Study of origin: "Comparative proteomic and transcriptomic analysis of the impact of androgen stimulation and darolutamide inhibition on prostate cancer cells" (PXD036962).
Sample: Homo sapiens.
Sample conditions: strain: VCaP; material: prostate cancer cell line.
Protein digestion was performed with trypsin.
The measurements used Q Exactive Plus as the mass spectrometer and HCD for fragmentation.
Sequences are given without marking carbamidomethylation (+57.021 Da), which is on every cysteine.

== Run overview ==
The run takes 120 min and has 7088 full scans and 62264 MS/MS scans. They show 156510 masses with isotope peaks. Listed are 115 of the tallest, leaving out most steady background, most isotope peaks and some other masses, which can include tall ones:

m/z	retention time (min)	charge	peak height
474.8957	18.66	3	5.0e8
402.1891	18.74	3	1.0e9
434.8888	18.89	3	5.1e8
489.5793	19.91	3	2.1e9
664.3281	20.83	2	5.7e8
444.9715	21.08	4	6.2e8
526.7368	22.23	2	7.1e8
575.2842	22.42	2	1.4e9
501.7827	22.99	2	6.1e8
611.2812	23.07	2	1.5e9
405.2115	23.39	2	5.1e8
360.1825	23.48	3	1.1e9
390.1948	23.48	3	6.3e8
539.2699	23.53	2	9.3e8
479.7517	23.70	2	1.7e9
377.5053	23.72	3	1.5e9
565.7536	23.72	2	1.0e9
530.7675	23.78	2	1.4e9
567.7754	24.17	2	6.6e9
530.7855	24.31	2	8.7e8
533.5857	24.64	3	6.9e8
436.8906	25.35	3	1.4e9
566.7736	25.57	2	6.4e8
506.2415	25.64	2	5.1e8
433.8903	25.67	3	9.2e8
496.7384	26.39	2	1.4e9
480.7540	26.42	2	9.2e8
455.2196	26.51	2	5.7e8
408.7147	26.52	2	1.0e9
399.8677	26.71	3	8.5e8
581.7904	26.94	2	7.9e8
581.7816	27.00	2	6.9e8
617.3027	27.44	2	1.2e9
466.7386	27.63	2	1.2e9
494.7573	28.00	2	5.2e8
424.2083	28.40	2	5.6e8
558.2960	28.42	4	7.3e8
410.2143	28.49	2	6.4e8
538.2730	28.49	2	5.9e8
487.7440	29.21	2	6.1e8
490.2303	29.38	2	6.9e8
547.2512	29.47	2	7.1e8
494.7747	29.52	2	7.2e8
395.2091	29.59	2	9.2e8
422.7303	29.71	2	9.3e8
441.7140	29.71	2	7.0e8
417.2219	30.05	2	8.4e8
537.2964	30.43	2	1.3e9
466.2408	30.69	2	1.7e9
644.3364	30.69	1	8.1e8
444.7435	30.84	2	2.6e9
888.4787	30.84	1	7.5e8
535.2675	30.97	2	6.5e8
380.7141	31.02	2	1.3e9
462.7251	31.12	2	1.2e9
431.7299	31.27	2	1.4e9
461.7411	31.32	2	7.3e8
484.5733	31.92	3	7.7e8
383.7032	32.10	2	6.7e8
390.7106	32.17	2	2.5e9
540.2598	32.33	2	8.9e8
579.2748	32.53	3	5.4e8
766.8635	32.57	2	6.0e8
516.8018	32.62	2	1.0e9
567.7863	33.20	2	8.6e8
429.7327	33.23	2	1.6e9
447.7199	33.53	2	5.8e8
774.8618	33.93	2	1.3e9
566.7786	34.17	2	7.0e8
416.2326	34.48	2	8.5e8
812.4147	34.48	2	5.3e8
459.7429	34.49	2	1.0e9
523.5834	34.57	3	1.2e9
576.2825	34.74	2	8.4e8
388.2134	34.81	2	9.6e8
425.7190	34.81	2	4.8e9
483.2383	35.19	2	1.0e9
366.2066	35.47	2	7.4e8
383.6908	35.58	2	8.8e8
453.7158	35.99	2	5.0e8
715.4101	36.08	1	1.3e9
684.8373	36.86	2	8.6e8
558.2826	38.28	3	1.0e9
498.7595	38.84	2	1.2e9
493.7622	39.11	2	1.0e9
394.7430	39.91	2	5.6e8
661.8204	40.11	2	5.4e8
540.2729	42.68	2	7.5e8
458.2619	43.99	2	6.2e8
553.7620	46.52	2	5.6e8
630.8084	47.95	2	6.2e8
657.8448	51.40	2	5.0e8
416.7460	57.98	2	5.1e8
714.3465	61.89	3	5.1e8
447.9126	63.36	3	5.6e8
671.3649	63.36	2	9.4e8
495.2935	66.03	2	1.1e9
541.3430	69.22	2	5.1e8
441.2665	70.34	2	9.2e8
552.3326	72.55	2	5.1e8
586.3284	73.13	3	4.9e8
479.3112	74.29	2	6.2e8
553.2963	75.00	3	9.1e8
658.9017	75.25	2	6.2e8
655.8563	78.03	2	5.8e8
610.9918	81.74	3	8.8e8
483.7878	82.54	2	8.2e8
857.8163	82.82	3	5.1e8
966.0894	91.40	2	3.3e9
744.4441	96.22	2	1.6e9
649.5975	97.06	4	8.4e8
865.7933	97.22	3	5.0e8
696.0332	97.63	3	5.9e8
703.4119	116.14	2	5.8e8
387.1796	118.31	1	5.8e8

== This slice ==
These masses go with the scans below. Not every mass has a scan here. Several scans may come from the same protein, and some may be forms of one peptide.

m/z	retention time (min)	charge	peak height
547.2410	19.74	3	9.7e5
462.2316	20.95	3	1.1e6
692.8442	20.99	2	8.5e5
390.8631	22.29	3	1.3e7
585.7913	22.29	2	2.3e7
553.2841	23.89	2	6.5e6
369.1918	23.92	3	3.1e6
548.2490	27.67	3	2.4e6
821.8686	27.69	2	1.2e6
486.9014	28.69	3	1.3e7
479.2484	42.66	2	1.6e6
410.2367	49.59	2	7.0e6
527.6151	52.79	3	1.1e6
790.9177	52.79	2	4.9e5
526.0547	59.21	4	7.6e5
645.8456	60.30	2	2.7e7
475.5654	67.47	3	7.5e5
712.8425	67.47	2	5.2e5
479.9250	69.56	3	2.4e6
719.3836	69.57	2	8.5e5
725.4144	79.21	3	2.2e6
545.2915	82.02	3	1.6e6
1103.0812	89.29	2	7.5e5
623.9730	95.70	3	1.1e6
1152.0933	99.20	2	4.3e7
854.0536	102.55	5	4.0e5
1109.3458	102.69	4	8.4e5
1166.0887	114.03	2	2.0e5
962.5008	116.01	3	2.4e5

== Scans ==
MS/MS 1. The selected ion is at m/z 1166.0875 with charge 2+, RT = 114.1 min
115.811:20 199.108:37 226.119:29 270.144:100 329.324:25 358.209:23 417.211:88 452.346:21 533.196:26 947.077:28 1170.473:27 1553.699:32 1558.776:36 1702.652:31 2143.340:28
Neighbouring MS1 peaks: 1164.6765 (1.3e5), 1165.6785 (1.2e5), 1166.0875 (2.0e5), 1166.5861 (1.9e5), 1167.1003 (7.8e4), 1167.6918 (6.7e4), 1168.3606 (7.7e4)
Sequence: [Formyl]-GLAFIQDPDGYWIEILNPNK [tentative]
Marked peaks:
b3: 270.144
b4: 417.211
b2: 199.108
y13: 1558.776
y3: 358.209

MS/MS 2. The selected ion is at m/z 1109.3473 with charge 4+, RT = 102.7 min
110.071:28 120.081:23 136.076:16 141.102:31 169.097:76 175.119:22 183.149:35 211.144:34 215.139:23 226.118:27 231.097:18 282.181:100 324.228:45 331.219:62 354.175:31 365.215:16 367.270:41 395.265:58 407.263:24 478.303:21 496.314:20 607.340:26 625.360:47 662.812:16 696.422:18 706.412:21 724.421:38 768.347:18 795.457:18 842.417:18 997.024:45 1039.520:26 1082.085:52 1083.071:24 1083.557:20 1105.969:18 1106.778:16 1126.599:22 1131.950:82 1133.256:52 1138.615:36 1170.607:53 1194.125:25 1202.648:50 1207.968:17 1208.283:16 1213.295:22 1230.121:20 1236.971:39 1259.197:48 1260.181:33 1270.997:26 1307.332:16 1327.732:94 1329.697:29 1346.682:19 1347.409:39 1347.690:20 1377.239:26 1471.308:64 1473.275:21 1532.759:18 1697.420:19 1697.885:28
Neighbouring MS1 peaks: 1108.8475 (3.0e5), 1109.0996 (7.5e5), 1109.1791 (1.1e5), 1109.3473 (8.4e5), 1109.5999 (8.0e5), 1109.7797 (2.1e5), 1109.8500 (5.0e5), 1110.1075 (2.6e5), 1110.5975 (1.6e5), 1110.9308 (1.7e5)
Sequence: APLLTEVAEDPQQVSTVHLQLGLPLVFIVSQQATYEADRR isolated at M+2 [fairly confident] or PALLTEVAEDPQQVSTVHLQLGLPLVFIVSQQATYEADRR isolated at M+2 [doubtful]
Two adjacent residues could be the other way round.
Marked peaks, assuming the first:
b3: 282.181
y23(2+): 1327.732
y30(3+): 1131.950
b2: 169.097
y26(2+): 1471.308
y2: 331.219
b4: 395.265
y19(2+): 1082.085
y21(2+): 1202.648
y22(2+): 1259.197
b6: 625.360
internal-PLL: 324.228
y17(2+): 997.024
a4: 367.270
y33(3+): 1236.971
b7: 724.421
y20(2+): 1138.615
internal-PL-28: 183.149
internal-PL: 211.144
b24-18(2+): 1260.181
a2: 141.102
internal-PQQ: 354.175
Imm-H: 110.071
internal-PQ: 226.118
b6-18: 607.340
b10: 1039.520
y24(2+): 1377.239
y21-17(2+): 1194.125
internal-LT: 215.139
Imm-F: 120.081
b21-18(2+): 1126.599
y1: 175.119
y32(3+): 1213.295
b7-18: 706.412
b5-18: 478.303
b5: 496.314
y30(2+): 1697.420
y36(3+): 1346.682
b8: 795.457
y14(2+): 842.417
internal-TE: 231.097
Imm-Y: 136.076
y11(2+): 662.812

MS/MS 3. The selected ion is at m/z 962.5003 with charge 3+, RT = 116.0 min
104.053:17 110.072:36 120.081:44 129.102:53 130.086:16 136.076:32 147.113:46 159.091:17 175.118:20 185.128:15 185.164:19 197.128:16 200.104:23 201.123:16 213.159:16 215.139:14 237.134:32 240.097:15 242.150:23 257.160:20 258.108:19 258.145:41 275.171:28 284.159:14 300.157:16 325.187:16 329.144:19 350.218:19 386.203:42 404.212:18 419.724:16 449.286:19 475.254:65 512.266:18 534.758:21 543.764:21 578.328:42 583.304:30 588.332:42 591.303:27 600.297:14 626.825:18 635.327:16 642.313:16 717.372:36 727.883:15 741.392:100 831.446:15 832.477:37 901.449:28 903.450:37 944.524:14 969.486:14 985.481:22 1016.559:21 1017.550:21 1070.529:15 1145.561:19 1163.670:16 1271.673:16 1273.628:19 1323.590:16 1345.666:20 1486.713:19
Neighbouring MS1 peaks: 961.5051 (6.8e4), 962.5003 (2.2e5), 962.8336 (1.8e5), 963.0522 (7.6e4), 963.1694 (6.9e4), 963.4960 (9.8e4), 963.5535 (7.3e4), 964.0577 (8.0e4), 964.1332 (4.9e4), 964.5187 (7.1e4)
Sequence: HVLVEYPM[Oxidation]TLSLAAAQELWELAEQK [confident]
Marked peaks:
b6: 741.392
y4: 475.254
y1-18: 129.102
y1: 147.113
b5: 578.328
y5: 588.332
y3-18: 386.203
y2-17: 258.145
y7: 903.450
y6: 717.372
Imm-H: 110.072
b2: 237.134
Imm-Y: 136.076
y2: 275.171
b10-18(2+): 591.303
internal-AQ: 200.104
b8: 985.481
b9(2+): 543.764
b9-18(2+): 534.758
y2-18: 257.160
internal-VL-28: 185.164
internal-QE: 258.108
y20-18(2+): 1145.561
b4: 449.286
b3: 350.218
internal-AQE: 329.144
y10: 1273.628
y3: 404.212
Imm-W: 159.091
Imm-M: 104.053
internal-LS: 201.123
y1-17: 130.086
internal-TL-18: 197.128
b7(2+): 419.724
internal-VL: 213.159
internal-LA: 185.128
internal-QE-18: 240.097
internal-TL: 215.139

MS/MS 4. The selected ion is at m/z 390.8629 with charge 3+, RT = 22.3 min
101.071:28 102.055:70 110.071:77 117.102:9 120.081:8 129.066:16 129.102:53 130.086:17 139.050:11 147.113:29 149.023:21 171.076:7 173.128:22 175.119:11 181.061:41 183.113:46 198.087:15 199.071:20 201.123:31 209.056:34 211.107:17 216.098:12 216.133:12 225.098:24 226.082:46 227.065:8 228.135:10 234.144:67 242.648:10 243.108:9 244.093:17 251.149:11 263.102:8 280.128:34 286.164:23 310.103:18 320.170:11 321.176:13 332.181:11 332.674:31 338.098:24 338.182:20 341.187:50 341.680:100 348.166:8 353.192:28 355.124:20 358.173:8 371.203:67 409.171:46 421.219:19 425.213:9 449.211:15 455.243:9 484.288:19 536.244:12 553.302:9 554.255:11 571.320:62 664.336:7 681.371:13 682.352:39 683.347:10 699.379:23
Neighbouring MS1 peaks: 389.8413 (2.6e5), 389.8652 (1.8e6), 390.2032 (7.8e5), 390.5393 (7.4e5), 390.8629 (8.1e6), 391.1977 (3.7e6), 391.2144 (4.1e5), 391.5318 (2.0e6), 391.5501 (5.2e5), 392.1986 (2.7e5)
Sequence: ENEVQSLHSK [confident]
Marked peaks:
y6-17(2+): 341.680
Imm-H: 110.071
a1: 102.055
y2: 234.144
y3: 371.203
y5: 571.320
y1-18: 129.102
y6-18(2+): 341.187
b2-18: 226.082
internal-SL-18: 183.113
y6-17: 682.352
internal-SL: 201.123
y1: 147.113
y3-18: 353.192
Imm-Q: 101.071
internal-HS: 225.098
y6: 699.379
y5(2+): 286.164
internal-SL-28: 173.128
internal-SLH: 338.182
b3-18: 355.124
y4: 484.288
y1-17: 130.086
b2: 244.093
y6-18: 681.371
a2: 216.098
y2-18: 216.133
internal-LH: 251.149
internal-SLH-18: 320.170
y4(2+): 242.648
internal-VQ: 228.135
y8-18(2+): 455.243
internal-SLHS: 425.213
b2-17: 227.065

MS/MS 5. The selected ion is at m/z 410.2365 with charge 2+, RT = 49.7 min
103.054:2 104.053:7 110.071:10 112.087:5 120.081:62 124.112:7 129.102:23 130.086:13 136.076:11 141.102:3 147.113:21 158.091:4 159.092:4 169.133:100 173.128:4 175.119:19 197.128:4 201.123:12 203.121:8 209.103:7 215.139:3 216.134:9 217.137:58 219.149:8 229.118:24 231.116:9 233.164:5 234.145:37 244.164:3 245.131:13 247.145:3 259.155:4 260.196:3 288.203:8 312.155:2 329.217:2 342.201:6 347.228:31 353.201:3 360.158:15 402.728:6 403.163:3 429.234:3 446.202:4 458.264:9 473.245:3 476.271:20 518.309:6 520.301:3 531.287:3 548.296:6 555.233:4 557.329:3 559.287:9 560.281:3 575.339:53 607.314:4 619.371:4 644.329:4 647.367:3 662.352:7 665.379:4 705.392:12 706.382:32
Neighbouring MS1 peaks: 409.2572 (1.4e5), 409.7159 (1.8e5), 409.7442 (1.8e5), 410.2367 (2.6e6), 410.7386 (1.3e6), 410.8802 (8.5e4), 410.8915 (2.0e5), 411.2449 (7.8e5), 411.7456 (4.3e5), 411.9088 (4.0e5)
Sequence: LMVELSK [fairly confident]
Marked peaks:
a2: 217.137
y5: 575.339
y2: 234.145
y6: 706.382
y3: 347.228
y1-18: 129.102
y1: 147.113
y4: 476.271
internal-MVE: 360.158
y1-17: 130.086
b2: 245.131
y2-18: 216.134
y4-18: 458.264
Imm-M: 104.053
internal-VEL: 342.201
b4: 473.245
y5-18: 557.329
internal-VELS: 429.234
y3-18: 329.217

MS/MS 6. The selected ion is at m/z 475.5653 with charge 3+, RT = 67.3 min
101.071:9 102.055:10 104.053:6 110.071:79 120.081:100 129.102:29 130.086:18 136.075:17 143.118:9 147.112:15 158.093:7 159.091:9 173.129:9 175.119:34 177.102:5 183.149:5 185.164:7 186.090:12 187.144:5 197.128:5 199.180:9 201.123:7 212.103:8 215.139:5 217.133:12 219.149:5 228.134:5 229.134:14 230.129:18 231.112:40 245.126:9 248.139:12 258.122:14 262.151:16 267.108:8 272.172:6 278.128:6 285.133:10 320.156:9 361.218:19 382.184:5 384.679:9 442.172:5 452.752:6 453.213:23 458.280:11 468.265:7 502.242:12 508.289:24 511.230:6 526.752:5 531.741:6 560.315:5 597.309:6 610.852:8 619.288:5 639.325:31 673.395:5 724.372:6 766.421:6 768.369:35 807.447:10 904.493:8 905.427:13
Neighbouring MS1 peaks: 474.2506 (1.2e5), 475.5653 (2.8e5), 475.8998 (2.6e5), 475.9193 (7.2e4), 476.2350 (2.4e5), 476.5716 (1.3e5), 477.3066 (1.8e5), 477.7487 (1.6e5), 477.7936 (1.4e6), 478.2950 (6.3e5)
Sequence: QFPFHEMFVSR [confident]
Marked peaks:
Imm-F: 120.081
Imm-H: 110.071
y6: 768.369
y1: 175.119
y5: 639.325
y4: 508.289
y7(2+): 453.213
y3: 361.218
y2: 262.151
b2-18: 258.122
y7: 905.427
a2: 248.139
b4-18: 502.242
internal-FH: 285.133
Imm-E: 102.055
b6-18(2+): 384.679
a1: 101.071
y2-17: 245.126
b5-18(2+): 320.156
internal-HE: 267.108
y1-17: 158.093
internal-PFHE: 511.230
Imm-M: 104.053
y8(2+): 526.752
internal-PFH: 382.184

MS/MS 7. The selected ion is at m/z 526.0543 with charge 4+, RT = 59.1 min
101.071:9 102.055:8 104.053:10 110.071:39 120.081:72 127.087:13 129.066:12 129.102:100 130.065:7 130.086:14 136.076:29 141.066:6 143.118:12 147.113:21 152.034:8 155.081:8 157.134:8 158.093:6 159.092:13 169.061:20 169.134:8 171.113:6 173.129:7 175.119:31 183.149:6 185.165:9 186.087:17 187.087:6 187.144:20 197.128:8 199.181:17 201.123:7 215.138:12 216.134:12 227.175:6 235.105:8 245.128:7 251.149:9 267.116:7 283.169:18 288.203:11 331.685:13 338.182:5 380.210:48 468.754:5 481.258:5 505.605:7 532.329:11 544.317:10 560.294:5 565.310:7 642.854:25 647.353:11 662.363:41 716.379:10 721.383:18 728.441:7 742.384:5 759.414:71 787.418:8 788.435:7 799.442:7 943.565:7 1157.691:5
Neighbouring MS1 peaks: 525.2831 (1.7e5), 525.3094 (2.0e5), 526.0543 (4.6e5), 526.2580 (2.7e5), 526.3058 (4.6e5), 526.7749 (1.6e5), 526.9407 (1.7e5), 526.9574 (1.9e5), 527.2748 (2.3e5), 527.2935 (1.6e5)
Sequence: GQTLLRPFITSKPPVQYR [fairly confident]
Marked peaks:
Imm-F: 120.081
y6: 759.414
y6(2+): 380.210
y5: 662.363
y1: 175.119
Imm-Y: 136.076
b2-17: 169.061
b2: 186.087
y5(2+): 331.685
Imm-Q: 101.071
y4: 565.310
a2: 158.093
y6-17: 742.384
y2: 338.182

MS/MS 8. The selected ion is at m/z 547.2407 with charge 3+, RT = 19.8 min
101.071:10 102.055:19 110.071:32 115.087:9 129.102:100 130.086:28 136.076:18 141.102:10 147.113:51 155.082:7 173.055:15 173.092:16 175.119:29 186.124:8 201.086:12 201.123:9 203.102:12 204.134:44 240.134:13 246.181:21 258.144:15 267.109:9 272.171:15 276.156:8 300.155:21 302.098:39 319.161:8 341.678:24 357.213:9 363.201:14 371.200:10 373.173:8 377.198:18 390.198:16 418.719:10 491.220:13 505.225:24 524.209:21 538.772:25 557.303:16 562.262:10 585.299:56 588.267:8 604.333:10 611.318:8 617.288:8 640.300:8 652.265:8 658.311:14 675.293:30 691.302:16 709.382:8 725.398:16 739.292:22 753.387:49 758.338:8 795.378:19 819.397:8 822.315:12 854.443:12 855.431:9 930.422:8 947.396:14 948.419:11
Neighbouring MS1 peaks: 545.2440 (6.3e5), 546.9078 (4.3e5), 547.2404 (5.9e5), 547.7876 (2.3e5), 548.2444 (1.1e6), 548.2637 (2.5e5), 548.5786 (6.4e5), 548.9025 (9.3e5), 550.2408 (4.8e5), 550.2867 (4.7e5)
Sequence: VCMFSNM[Oxidation]TNYEVK isolated at M+1 [doubtful] or VCM[Oxidation]FSNMTNYEVK isolated at M+1 [doubtful]
The fragments leave the site open.
Marked peaks, assuming the first:
y1-18: 129.102
y1: 147.113
y6: 753.387
y1-17: 130.086
b6: 739.292
y2: 246.181
Imm-E: 102.055
Imm-Y: 136.076
y6(2+): 377.198
y3-18: 357.213

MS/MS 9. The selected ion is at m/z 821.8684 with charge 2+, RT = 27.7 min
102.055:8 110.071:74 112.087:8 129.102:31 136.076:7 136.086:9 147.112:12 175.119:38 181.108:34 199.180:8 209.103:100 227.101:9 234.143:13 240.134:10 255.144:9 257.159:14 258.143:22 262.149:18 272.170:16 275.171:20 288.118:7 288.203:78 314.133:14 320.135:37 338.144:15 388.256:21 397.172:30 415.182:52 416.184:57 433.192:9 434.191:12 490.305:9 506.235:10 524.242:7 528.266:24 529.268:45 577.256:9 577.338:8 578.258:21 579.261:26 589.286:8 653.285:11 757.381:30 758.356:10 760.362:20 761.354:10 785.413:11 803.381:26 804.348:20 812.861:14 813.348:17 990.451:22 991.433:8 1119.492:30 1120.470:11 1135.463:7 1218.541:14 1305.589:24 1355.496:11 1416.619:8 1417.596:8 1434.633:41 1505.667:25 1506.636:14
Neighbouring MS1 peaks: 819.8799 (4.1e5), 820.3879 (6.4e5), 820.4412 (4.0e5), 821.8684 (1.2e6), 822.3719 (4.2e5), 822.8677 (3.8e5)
Sequence: HAESVETEGNGEDLR [confident]
Marked peaks:
b2: 209.103
y2: 288.203
Imm-H: 110.071
internal-GEDL: 415.182
y13: 1434.633
y1: 175.119
b3-18: 320.135
a2: 181.108
y10: 1119.492
y14: 1505.667
y12: 1305.589
y9: 990.451
y7: 760.362
prec-17(2+): 813.348
b3: 338.144
prec-18(2+): 812.861
y11: 1218.541
b6: 653.285
b5-18: 506.235
b8-18(2+): 433.192
y13-18: 1416.619
Imm-R-17: 112.087
y5: 589.286
Imm-E: 102.055
y13-17: 1417.596
internal-AES: 288.118
b5: 524.242

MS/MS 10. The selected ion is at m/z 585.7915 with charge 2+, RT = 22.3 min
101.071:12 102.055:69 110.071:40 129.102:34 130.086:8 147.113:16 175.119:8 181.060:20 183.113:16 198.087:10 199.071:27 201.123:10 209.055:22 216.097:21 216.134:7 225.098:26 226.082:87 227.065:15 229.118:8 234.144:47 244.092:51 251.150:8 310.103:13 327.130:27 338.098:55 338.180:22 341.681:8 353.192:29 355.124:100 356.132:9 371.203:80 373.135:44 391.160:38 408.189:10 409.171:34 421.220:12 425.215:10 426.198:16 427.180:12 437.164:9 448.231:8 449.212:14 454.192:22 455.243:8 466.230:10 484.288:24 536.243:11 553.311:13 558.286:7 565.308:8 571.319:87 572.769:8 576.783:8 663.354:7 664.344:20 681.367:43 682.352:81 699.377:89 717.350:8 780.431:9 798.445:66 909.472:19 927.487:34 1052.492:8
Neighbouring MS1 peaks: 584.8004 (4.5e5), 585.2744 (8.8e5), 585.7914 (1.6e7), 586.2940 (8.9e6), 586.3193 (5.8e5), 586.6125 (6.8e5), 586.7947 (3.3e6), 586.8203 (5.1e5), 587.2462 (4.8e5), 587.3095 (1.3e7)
Same neutral mass as scan 4, at another charge and at about the same time. The peaks in common include scan 4's b2, y1, y2, y3, y4, y5 and y6.
Sequence: ENEVQSLHSK [confident]
Marked peaks:
b3-18: 355.124
y6: 699.377
y5: 571.319
b2-18: 226.082
y6-17: 682.352
y3: 371.203
a1: 102.055
y7: 798.445
b2: 244.092
y2: 234.144
b3: 373.135
y6-18: 681.367
Imm-H: 110.071
y1-18: 129.102
y8: 927.487
y3-18: 353.192
internal-HS: 225.098
y4: 484.288
internal-SLH: 338.180
b4-18: 454.192
a2: 216.097
y8-18: 909.472
internal-SL-18: 183.113
y1: 147.113
b2-17: 227.065
y5-18: 553.311
Imm-Q: 101.071
internal-SL: 201.123
internal-SLHS: 425.215
y7-18: 780.431
internal-LH: 251.150
y1-17: 130.086
prec-18(2+): 576.783
internal-EV: 229.118
y8-18(2+): 455.243
y6-17(2+): 341.681
y2-18: 216.134

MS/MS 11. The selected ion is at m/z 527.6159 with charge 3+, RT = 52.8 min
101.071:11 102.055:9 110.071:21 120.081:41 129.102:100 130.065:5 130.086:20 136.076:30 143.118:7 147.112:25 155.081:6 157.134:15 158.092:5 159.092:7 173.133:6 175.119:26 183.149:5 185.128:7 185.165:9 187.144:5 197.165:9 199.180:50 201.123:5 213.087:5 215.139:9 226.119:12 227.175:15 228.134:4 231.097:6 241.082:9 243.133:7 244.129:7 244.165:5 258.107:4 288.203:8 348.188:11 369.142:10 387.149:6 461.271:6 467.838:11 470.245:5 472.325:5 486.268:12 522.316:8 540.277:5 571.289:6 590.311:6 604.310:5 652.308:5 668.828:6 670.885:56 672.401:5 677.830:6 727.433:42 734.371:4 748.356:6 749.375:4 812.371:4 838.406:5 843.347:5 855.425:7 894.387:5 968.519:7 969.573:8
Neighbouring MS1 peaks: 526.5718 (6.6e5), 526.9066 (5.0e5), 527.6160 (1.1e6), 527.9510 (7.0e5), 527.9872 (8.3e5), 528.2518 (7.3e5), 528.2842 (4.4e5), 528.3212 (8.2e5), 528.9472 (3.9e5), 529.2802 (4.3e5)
Sequence: LLEEQLQHEISNK [confident]
Marked peaks:
y1-18: 129.102
a2: 199.180
y1: 147.112
Imm-H: 110.071
y1-17: 130.086
b2: 227.175
Imm-Q: 101.071
y3: 348.188
internal-EEQ-18: 369.142
Imm-E: 102.055
y8: 968.519
y7: 855.425
y2-17: 244.129
internal-EEQ: 387.149
y11-18(2+): 668.828
y11(2+): 677.830
y4: 461.271
y5: 590.311
y9-17(2+): 540.277
y7-17: 838.406
y10-18(2+): 604.310
y12(2+): 734.371

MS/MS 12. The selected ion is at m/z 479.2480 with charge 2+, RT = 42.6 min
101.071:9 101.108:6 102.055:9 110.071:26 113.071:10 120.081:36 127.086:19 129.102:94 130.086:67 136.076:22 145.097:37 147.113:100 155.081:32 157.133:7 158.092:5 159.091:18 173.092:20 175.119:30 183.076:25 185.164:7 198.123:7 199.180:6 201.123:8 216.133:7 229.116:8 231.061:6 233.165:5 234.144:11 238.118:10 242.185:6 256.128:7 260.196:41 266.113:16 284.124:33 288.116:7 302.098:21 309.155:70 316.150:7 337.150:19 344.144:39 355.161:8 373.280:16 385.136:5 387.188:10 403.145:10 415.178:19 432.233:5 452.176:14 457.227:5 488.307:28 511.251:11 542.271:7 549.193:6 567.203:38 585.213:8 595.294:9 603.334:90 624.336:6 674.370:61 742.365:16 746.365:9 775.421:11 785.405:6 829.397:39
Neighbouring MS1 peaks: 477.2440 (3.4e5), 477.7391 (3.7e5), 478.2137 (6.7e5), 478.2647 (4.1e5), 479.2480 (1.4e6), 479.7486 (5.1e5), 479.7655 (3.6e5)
Sequence: KSFYWAR [fairly confident]
Marked peaks:
y6: 829.397
Imm-F: 120.081
y1: 175.119
Imm-Y: 136.076
Imm-W: 159.091
y5: 742.365
y4: 595.294
b2: 216.133
b2-18: 198.123
a1: 101.108
y3: 432.233
y1-17: 158.092

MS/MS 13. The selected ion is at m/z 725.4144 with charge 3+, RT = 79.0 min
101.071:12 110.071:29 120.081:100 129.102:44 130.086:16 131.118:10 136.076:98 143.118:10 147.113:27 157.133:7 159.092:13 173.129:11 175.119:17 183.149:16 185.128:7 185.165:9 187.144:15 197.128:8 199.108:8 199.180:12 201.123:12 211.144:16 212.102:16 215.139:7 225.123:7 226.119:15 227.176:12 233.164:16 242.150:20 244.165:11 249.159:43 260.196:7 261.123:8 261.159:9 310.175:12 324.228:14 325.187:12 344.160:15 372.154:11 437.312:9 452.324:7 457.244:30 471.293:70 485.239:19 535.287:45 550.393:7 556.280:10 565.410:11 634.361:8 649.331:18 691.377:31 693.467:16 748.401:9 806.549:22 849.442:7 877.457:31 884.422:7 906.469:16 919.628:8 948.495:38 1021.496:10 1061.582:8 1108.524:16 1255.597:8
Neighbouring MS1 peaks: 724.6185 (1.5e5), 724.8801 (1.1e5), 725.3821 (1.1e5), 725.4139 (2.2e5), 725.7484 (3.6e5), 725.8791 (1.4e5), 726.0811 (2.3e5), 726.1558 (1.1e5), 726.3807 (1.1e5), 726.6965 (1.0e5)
Sequence: LQKPLLILFSDGTVNPQYK [confident]
Marked peaks:
Imm-F: 120.081
Imm-Y: 136.076
y4: 535.287
y1-18: 129.102
y1: 147.113
b7: 806.549
b2: 242.150
y5: 649.331
y8: 906.469
y10: 1108.524
y1-17: 130.086
b6: 693.467
internal-PLL: 324.228
Imm-Q: 101.071
y2: 310.175
y9: 1021.496
y6: 748.401
internal-PLLI: 437.312
y11: 1255.597
b8: 919.628
internal-PLLIL: 550.393
b2-17: 225.123
y7: 849.442
internal-KPLL: 452.324

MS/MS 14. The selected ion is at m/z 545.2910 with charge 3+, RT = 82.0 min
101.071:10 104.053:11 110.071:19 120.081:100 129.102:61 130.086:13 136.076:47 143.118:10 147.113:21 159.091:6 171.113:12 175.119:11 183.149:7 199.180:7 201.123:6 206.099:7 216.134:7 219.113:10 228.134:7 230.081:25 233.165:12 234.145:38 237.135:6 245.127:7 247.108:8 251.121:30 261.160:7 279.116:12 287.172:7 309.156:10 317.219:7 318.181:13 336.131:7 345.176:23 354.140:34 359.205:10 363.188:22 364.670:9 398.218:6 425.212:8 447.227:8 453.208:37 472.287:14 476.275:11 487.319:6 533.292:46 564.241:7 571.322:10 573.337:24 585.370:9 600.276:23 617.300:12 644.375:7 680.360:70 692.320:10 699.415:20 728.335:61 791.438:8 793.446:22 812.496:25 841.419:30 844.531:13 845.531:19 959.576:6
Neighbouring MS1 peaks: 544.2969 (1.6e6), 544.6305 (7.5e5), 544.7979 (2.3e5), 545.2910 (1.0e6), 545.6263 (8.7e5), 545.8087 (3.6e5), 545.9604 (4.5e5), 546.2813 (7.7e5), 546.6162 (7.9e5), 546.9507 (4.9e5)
Sequence: SEHVFQILFGIESK [confident]
Marked peaks:
Imm-F: 120.081
y6: 680.360
b6: 728.335
y1-18: 129.102
y5: 533.292
y2: 234.145
b4: 453.208
b3: 354.140
b7: 841.419
y3-18: 345.176
b5: 600.276
y3: 363.188
y7: 793.446
y1: 147.113
Imm-H: 110.071
internal-LFG: 318.181
y1-17: 130.086
internal-LF-28: 233.165
internal-GI: 171.113
y4: 476.275
internal-GI-28: 143.118
Imm-Q: 101.071
b6(2+): 364.670
a4: 425.212
b3-18: 336.131
internal-LF: 261.160
y2-18: 216.134
internal-HV: 237.135
Another precursor seems to contribute: MFLNLLSPR (2+, m/z 545.81): y1 175.119, b2 279.116, y3 359.205, y4 472.287, y5 585.370, y6 699.415, y7 812.496

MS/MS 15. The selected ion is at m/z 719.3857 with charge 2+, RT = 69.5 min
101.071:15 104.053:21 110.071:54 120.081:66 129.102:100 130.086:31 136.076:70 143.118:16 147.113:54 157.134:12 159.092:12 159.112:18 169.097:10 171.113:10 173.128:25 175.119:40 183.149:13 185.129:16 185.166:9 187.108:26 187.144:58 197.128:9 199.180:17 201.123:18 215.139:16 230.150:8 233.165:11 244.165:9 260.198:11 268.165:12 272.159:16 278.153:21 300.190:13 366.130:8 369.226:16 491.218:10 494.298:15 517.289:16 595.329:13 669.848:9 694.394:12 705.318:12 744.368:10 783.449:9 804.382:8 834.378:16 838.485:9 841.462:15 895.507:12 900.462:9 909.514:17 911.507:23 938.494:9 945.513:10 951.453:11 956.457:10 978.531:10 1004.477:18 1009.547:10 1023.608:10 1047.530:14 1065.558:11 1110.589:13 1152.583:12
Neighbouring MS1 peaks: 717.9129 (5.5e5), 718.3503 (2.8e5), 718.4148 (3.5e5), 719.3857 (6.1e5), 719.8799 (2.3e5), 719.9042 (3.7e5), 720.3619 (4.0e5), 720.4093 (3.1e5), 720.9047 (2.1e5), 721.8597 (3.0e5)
Sequence: VSVSSHFVGFLMK [confident]
Marked peaks:
y1-18: 129.102
Imm-F: 120.081
y1: 147.113
Imm-H: 110.071
y1-17: 130.086
b2: 187.108
Imm-M: 104.053
y2: 278.153
a2: 159.112
y7: 841.462
b10: 1047.530
y5: 595.329
y6: 694.394
b3-18: 268.165
y10: 1152.583
y9: 1065.558
y8: 978.531
b7: 744.368
b2-18: 169.097
b9: 900.462
y12(2+): 669.848

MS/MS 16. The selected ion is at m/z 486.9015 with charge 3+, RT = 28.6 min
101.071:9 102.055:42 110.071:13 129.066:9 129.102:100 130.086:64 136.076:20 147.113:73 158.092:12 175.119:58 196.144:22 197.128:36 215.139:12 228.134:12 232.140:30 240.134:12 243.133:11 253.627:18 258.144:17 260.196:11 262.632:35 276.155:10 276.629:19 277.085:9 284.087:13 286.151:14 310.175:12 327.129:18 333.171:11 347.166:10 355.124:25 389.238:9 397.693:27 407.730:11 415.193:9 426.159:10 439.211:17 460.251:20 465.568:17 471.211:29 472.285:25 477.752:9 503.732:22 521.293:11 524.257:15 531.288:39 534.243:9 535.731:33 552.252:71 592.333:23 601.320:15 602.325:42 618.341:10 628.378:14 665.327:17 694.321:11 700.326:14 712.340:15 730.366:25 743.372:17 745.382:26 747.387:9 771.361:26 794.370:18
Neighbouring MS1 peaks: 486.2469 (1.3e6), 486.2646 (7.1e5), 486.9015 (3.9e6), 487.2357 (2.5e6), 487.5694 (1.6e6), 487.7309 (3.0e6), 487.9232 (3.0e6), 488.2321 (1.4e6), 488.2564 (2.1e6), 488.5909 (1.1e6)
Sequence: EREHLEM[Oxidation]ELEK [confident]
Marked peaks:
y1-18: 129.102
y1: 147.113
b4: 552.252
y1-17: 130.086
a1: 102.055
b8(2+): 535.731
b7(2+): 471.211
b6(2+): 397.693
b4(2+): 276.629
y2-18: 258.144
prec-64(3+): 465.568
a4: 524.257
y5-64: 601.320
b2: 286.151
Imm-H: 110.071
b5(2+): 333.171
y2: 276.155
b3: 415.193
b4-18: 534.243
y3: 389.238

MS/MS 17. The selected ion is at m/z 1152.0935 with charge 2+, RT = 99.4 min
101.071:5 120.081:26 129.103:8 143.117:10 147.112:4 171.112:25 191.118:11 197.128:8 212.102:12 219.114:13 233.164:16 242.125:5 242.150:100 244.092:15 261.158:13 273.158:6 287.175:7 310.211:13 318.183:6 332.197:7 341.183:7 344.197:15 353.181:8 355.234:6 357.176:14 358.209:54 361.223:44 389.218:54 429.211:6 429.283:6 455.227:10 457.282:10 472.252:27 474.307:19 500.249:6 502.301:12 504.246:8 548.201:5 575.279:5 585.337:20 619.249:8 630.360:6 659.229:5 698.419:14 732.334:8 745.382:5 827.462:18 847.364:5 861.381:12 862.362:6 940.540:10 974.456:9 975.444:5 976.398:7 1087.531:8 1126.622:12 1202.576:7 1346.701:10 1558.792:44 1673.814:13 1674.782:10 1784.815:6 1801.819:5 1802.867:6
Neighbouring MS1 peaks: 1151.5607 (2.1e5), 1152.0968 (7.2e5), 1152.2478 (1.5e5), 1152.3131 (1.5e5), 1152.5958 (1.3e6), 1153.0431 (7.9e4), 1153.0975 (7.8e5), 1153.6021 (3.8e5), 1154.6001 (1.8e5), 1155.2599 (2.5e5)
Sequence: GLAFIQDPDGYWIEILNPNK [confident]
Marked peaks:
b3: 242.150
b4: 389.218
y3: 358.209
a4: 361.223
y13: 1558.792
y4: 472.252
Imm-F: 120.081
b2: 171.112
y5: 585.337
a5: 474.307
y7: 827.462
internal-QD: 244.092
y6: 698.419
internal-IQD: 357.176
y2: 261.158
internal-AF: 219.114
y14: 1673.814
b5: 502.301
y9: 1126.622
internal-NP: 212.102
internal-AF-28: 191.118
y11: 1346.701
y4-17: 455.227
y8: 940.540
a2: 143.117
internal-PDGYW: 619.249
internal-FIQD: 504.246
y1-18: 129.103
internal-PDGYWI: 732.334
y3-17: 341.183
internal-LAF: 332.197
b6: 630.360
internal-WIE: 429.211
b7: 745.382
Imm-Q: 101.071
y1: 147.112

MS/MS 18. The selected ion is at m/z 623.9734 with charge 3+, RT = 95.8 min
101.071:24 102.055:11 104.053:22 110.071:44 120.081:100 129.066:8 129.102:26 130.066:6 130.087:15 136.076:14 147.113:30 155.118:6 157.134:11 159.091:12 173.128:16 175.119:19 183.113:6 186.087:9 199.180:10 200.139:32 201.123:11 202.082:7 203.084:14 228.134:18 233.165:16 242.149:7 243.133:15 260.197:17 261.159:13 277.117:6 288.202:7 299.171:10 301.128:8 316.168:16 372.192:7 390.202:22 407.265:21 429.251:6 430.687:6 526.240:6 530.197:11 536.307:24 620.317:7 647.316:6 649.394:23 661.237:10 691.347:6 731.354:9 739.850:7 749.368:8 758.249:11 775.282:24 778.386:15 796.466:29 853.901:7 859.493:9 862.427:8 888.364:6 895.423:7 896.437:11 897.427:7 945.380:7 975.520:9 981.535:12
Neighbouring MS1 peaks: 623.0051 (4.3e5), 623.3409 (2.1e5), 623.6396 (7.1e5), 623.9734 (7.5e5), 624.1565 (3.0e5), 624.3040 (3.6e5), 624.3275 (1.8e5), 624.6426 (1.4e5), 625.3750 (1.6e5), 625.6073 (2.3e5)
Sequence: NDYHMNLGQFLEFLK isolated at M+1 [confident]
Marked peaks:
Imm-F: 120.081
Imm-H: 110.071
internal-NL-28: 200.139
y1: 147.113
y6: 796.466
y1-18: 129.102
b6: 775.282
Imm-Q: 101.071
y4: 536.307
y5: 649.394
internal-FLE: 390.202
Imm-M: 104.053
y3: 407.265
internal-NL: 228.134
y2: 260.197
internal-FL-28: 233.165
y1-17: 130.087
internal-LE: 243.133
Imm-Y: 136.076
internal-FL: 261.159
y8: 981.535
Imm-E: 102.055
b6-17: 758.249
b4: 530.197
b5: 661.237
internal-LGQ: 299.171
internal-GQ: 186.087
internal-YH: 301.128
b8: 945.380
internal-FLE-18: 372.192
a2: 202.082
internal-EF: 277.117
b7: 888.364

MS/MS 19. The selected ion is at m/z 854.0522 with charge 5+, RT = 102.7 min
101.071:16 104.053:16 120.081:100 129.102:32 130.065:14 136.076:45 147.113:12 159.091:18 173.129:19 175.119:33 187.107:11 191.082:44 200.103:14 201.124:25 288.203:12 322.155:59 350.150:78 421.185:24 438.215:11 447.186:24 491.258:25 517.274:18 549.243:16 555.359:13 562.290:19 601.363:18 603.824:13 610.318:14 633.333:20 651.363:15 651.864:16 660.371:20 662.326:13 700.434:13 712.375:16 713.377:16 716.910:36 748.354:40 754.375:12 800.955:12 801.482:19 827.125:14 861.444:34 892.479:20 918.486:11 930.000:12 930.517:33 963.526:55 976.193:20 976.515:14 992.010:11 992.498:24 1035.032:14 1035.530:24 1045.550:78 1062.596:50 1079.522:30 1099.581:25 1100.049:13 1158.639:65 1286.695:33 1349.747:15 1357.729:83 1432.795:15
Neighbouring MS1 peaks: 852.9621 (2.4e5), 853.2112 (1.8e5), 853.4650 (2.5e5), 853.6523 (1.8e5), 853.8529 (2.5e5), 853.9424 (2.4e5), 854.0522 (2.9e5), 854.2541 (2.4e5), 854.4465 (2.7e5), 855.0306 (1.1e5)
Sequence: KLEAGLENHITILPAQEWKPPLPAYDFLSMIDAATSQR isolated at M+2 [leaning] or KLEAGLENHITILPAQ[Deamidated]EWKPPLPAYDFLSMIDAATSQR isolated at M+1 [doubtful]
Deamidation and a 13C precursor both add about 1 Da.
Marked peaks, assuming the first:
Imm-F: 120.081
Imm-Y: 136.076
y7: 748.354
b13(2+): 716.910
y8: 861.444
y1: 175.119
y10: 1079.522
y4: 491.258
b9: 992.498
internal-PAYD: 447.186
y6: 633.333
b12(2+): 660.371
y5: 562.290
Imm-W: 159.091
Imm-Q: 101.071
Imm-M: 104.053
b12-17(2+): 651.864
b12-18(2+): 651.363
b13: 1432.795
b22(3+): 827.125
b11(2+): 603.824
b15(2+): 800.955

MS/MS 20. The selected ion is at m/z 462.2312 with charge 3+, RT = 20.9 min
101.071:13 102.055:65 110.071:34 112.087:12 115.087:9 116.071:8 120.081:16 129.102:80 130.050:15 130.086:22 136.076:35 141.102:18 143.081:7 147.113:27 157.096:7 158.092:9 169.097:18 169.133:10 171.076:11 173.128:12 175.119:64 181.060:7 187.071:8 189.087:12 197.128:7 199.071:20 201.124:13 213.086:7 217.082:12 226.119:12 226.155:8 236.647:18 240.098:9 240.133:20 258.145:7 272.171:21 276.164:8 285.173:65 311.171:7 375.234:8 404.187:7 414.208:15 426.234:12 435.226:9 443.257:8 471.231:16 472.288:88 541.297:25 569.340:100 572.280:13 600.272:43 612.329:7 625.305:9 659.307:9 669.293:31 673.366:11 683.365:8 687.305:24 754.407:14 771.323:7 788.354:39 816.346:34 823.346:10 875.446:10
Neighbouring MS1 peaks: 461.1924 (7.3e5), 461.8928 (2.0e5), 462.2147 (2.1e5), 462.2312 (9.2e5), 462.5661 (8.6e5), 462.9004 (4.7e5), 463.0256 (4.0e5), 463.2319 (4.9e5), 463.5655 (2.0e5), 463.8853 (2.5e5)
Sequence: RQEGESEPPVTR [confident]
Marked peaks:
y5: 569.340
y4: 472.288
y5(2+): 285.173
Imm-E: 102.055
y1: 175.119
b5: 600.272
a7: 788.354
b7: 816.346
b6-18: 669.293
b6: 687.305
y4(2+): 236.647
b4: 471.231
b3: 414.208
a5: 572.280
Imm-Q: 101.071
Imm-R-17: 112.087
a6: 659.307
y1-17: 158.092
y2: 276.164
y3: 375.234

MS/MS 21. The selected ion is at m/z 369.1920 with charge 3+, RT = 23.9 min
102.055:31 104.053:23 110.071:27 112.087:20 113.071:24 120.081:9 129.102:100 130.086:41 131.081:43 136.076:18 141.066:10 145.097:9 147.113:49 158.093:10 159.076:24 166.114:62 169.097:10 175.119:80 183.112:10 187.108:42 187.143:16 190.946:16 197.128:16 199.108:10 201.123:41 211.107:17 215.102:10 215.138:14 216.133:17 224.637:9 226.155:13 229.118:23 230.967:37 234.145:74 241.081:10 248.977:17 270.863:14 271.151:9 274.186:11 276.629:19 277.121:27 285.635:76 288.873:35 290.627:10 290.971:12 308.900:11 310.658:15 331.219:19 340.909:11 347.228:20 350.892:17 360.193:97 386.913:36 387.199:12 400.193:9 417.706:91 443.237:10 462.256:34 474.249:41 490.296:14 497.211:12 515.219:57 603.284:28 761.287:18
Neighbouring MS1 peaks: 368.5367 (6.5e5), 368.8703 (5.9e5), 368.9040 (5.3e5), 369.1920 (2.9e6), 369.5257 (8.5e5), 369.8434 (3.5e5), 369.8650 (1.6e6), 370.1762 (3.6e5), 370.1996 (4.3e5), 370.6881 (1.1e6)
Sequence: GTIDVSSDRR [confident]
Marked peaks:
y6(2+): 360.193
y7(2+): 417.706
y1: 175.119
y2(2+): 166.114
a2: 131.081
y8(2+): 474.249
y5-17: 603.284
b2: 159.076
Imm-R-17: 112.087
y2: 331.219
y5(2+): 310.658
y1-17: 158.093
b2-18: 141.066

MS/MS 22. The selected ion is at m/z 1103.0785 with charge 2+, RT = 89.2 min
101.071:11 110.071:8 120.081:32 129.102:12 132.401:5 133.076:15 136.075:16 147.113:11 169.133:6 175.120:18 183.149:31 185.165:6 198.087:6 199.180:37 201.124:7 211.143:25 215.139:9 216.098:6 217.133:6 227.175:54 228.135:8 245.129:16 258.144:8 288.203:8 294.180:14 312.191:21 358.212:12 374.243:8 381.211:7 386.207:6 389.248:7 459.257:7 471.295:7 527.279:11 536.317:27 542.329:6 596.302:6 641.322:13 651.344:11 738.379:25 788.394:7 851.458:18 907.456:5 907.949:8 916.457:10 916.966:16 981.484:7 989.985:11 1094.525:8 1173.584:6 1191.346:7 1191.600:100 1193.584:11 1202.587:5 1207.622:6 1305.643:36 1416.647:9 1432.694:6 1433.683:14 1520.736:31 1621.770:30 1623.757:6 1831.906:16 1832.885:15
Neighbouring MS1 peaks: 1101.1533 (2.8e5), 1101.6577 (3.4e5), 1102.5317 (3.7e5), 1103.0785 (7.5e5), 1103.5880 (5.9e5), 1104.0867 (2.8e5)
Sequence: LIFPITSQNPNELSDFTLR [confident]
Marked peaks:
y10: 1191.600
b2: 227.175
a2: 199.180
y11: 1305.643
Imm-F: 120.081
y13: 1520.736
internal-PI-28: 183.149
y14: 1621.770
y4: 536.317
internal-PI: 211.143
y6: 738.379
internal-PIT: 312.191
y7: 851.458
y1: 175.120
y16: 1831.906
internal-FP: 245.129
y16(2+)+i: 916.966
internal-PIT-18: 294.180
y12: 1433.683
internal-PITSQN: 641.322
internal-IFP: 358.212
y5: 651.344
Imm-Q: 101.071
y17(2+): 989.985
internal-PITSQ: 527.279
y16(2+): 916.457
y12-17: 1416.647
internal-IT: 215.139
y2: 288.203
b3: 374.243
y16-17(2+): 907.949
internal-FPIT: 459.257
y17-17(2+): 981.484
internal-LS: 201.124
y3: 389.248
b4: 471.295
internal-FP-28: 217.133
internal-SQ-18: 198.087
y10-18: 1173.584
internal-SQ: 216.098
y10(2+): 596.302
y16-18(2+): 907.456

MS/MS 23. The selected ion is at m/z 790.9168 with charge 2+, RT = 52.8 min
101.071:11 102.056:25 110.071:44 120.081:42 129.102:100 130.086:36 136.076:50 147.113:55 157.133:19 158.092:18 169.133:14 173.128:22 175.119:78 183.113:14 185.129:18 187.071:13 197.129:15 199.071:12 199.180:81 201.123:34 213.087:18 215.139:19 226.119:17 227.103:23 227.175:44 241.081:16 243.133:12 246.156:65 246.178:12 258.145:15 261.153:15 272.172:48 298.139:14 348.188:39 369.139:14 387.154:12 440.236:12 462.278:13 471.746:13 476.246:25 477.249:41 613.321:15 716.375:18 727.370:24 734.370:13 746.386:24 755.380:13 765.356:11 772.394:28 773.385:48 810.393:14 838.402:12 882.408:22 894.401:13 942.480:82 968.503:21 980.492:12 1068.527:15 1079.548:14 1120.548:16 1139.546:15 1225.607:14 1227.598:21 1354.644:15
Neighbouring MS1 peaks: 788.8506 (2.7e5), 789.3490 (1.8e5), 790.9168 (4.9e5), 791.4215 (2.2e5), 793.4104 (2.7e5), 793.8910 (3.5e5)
The same neutral mass as scan 11, at another charge and at about the same time. The peaks in common include scan 11's b2, y1, y3, y8 and y12(2+).
Sequence: LLEEQLQHEISNK [confident]
Marked peaks:
y1-18: 129.102
a2: 199.180
y1: 147.113
Imm-H: 110.071
b2: 227.175
y3: 348.188
y1-17: 130.086
Imm-E: 102.056
y8-17(2+): 476.246
y6: 727.370
y8: 968.503
b9: 1120.548
y11: 1354.644
b5: 613.321
y2: 261.153
y10: 1225.607
y9-17: 1079.548
y12(2+): 734.370
y7-17: 838.402
Imm-Q: 101.071

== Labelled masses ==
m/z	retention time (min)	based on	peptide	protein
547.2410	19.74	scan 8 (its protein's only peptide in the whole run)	VCMFSNM[Oxidation]TNYEVK isolated at M+1 (only a guess)	SH3BP4, if the peptide is right (rests on one peptide)
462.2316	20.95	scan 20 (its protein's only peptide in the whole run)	RQEGESEPPVTR	TRMT2A (rests on one peptide)
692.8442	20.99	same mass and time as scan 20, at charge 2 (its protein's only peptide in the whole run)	RQEGESEPPVTR	TRMT2A (rests on one peptide)
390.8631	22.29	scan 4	ENEVQSLHSK	KTN1
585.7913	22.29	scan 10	ENEVQSLHSK	KTN1
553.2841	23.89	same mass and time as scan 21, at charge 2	GTIDVSSDRR	LRRC41
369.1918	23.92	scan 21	GTIDVSSDRR	LRRC41
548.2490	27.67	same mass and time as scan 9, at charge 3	HAESVETEGNGEDLR	RWDD2A
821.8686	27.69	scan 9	HAESVETEGNGEDLR	RWDD2A
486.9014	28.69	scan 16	EREHLEM[Oxidation]ELEK	KTN1
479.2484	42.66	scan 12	KSFYWAR	SQLE
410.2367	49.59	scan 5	LMVELSK	CCT5
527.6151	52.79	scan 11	LLEEQLQHEISNK	KTN1
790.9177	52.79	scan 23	LLEEQLQHEISNK	KTN1
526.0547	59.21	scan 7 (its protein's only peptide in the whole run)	GQTLLRPFITSKPPVQYR	ABHD3 (rests on one peptide)
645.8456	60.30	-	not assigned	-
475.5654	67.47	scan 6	QFPFHEMFVSR	TBC1D10A
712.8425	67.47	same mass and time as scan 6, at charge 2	QFPFHEMFVSR	TBC1D10A
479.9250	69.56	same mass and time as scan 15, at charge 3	VSVSSHFVGFLMK	SQLE
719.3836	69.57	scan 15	VSVSSHFVGFLMK	SQLE
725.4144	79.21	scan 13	LQKPLLILFSDGTVNPQYK	TXNDC16
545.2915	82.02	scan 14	SEHVFQILFGIESK	RWDD2A
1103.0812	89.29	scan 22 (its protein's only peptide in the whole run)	LIFPITSQNPNELSDFTLR	SH3BP4 (rests on one peptide)
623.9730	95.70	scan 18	NDYHMNLGQFLEFLK isolated at M+1	RWDD2A
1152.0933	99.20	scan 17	GLAFIQDPDGYWIEILNPNK	GLO1
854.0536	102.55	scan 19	KLEAGLENHITILPAQEWKPPLPAYDFLSMIDAATSQR isolated at M+2 (uncertain)	TXNDC16
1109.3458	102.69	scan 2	APLLTEVAEDPQQVSTVHLQLGLPLVFIVSQQATYEADRR isolated at M+2	TXNDC16
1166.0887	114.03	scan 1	[Formyl]-GLAFIQDPDGYWIEILNPNK (only a guess)	GLO1, if the peptide is right
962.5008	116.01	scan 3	HVLVEYPM[Oxidation]TLSLAAAQELWELAEQK	BLVRA

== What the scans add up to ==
- Scans 2, 13 and 19: 3 peptides of Thioredoxin domain-containing protein 16 (TXNDC16, Q9P2K2). These scans cover residues 249-288, 628-646 and 722-759 of its 825 residues.
- Scans 4, 10, 11, 16 and 23: 3 peptides of Kinectin (KTN1, Q86UP2). These scans cover residues 526-535, 684-696 and 1205-1215 of its 1357 residues.
- Scans 9, 14 and 18: 3 peptides of RWD domain-containing protein 2A (RWDD2A, Q9UIY3). These scans cover residues 223-237, 257-271 and 275-288 of its 292 residues.
- Scans 12 and 15: 2 peptides of Squalene monooxygenase (SQLE, Q14534). These scans cover residues 300-312 and 452-458 of its 574 residues.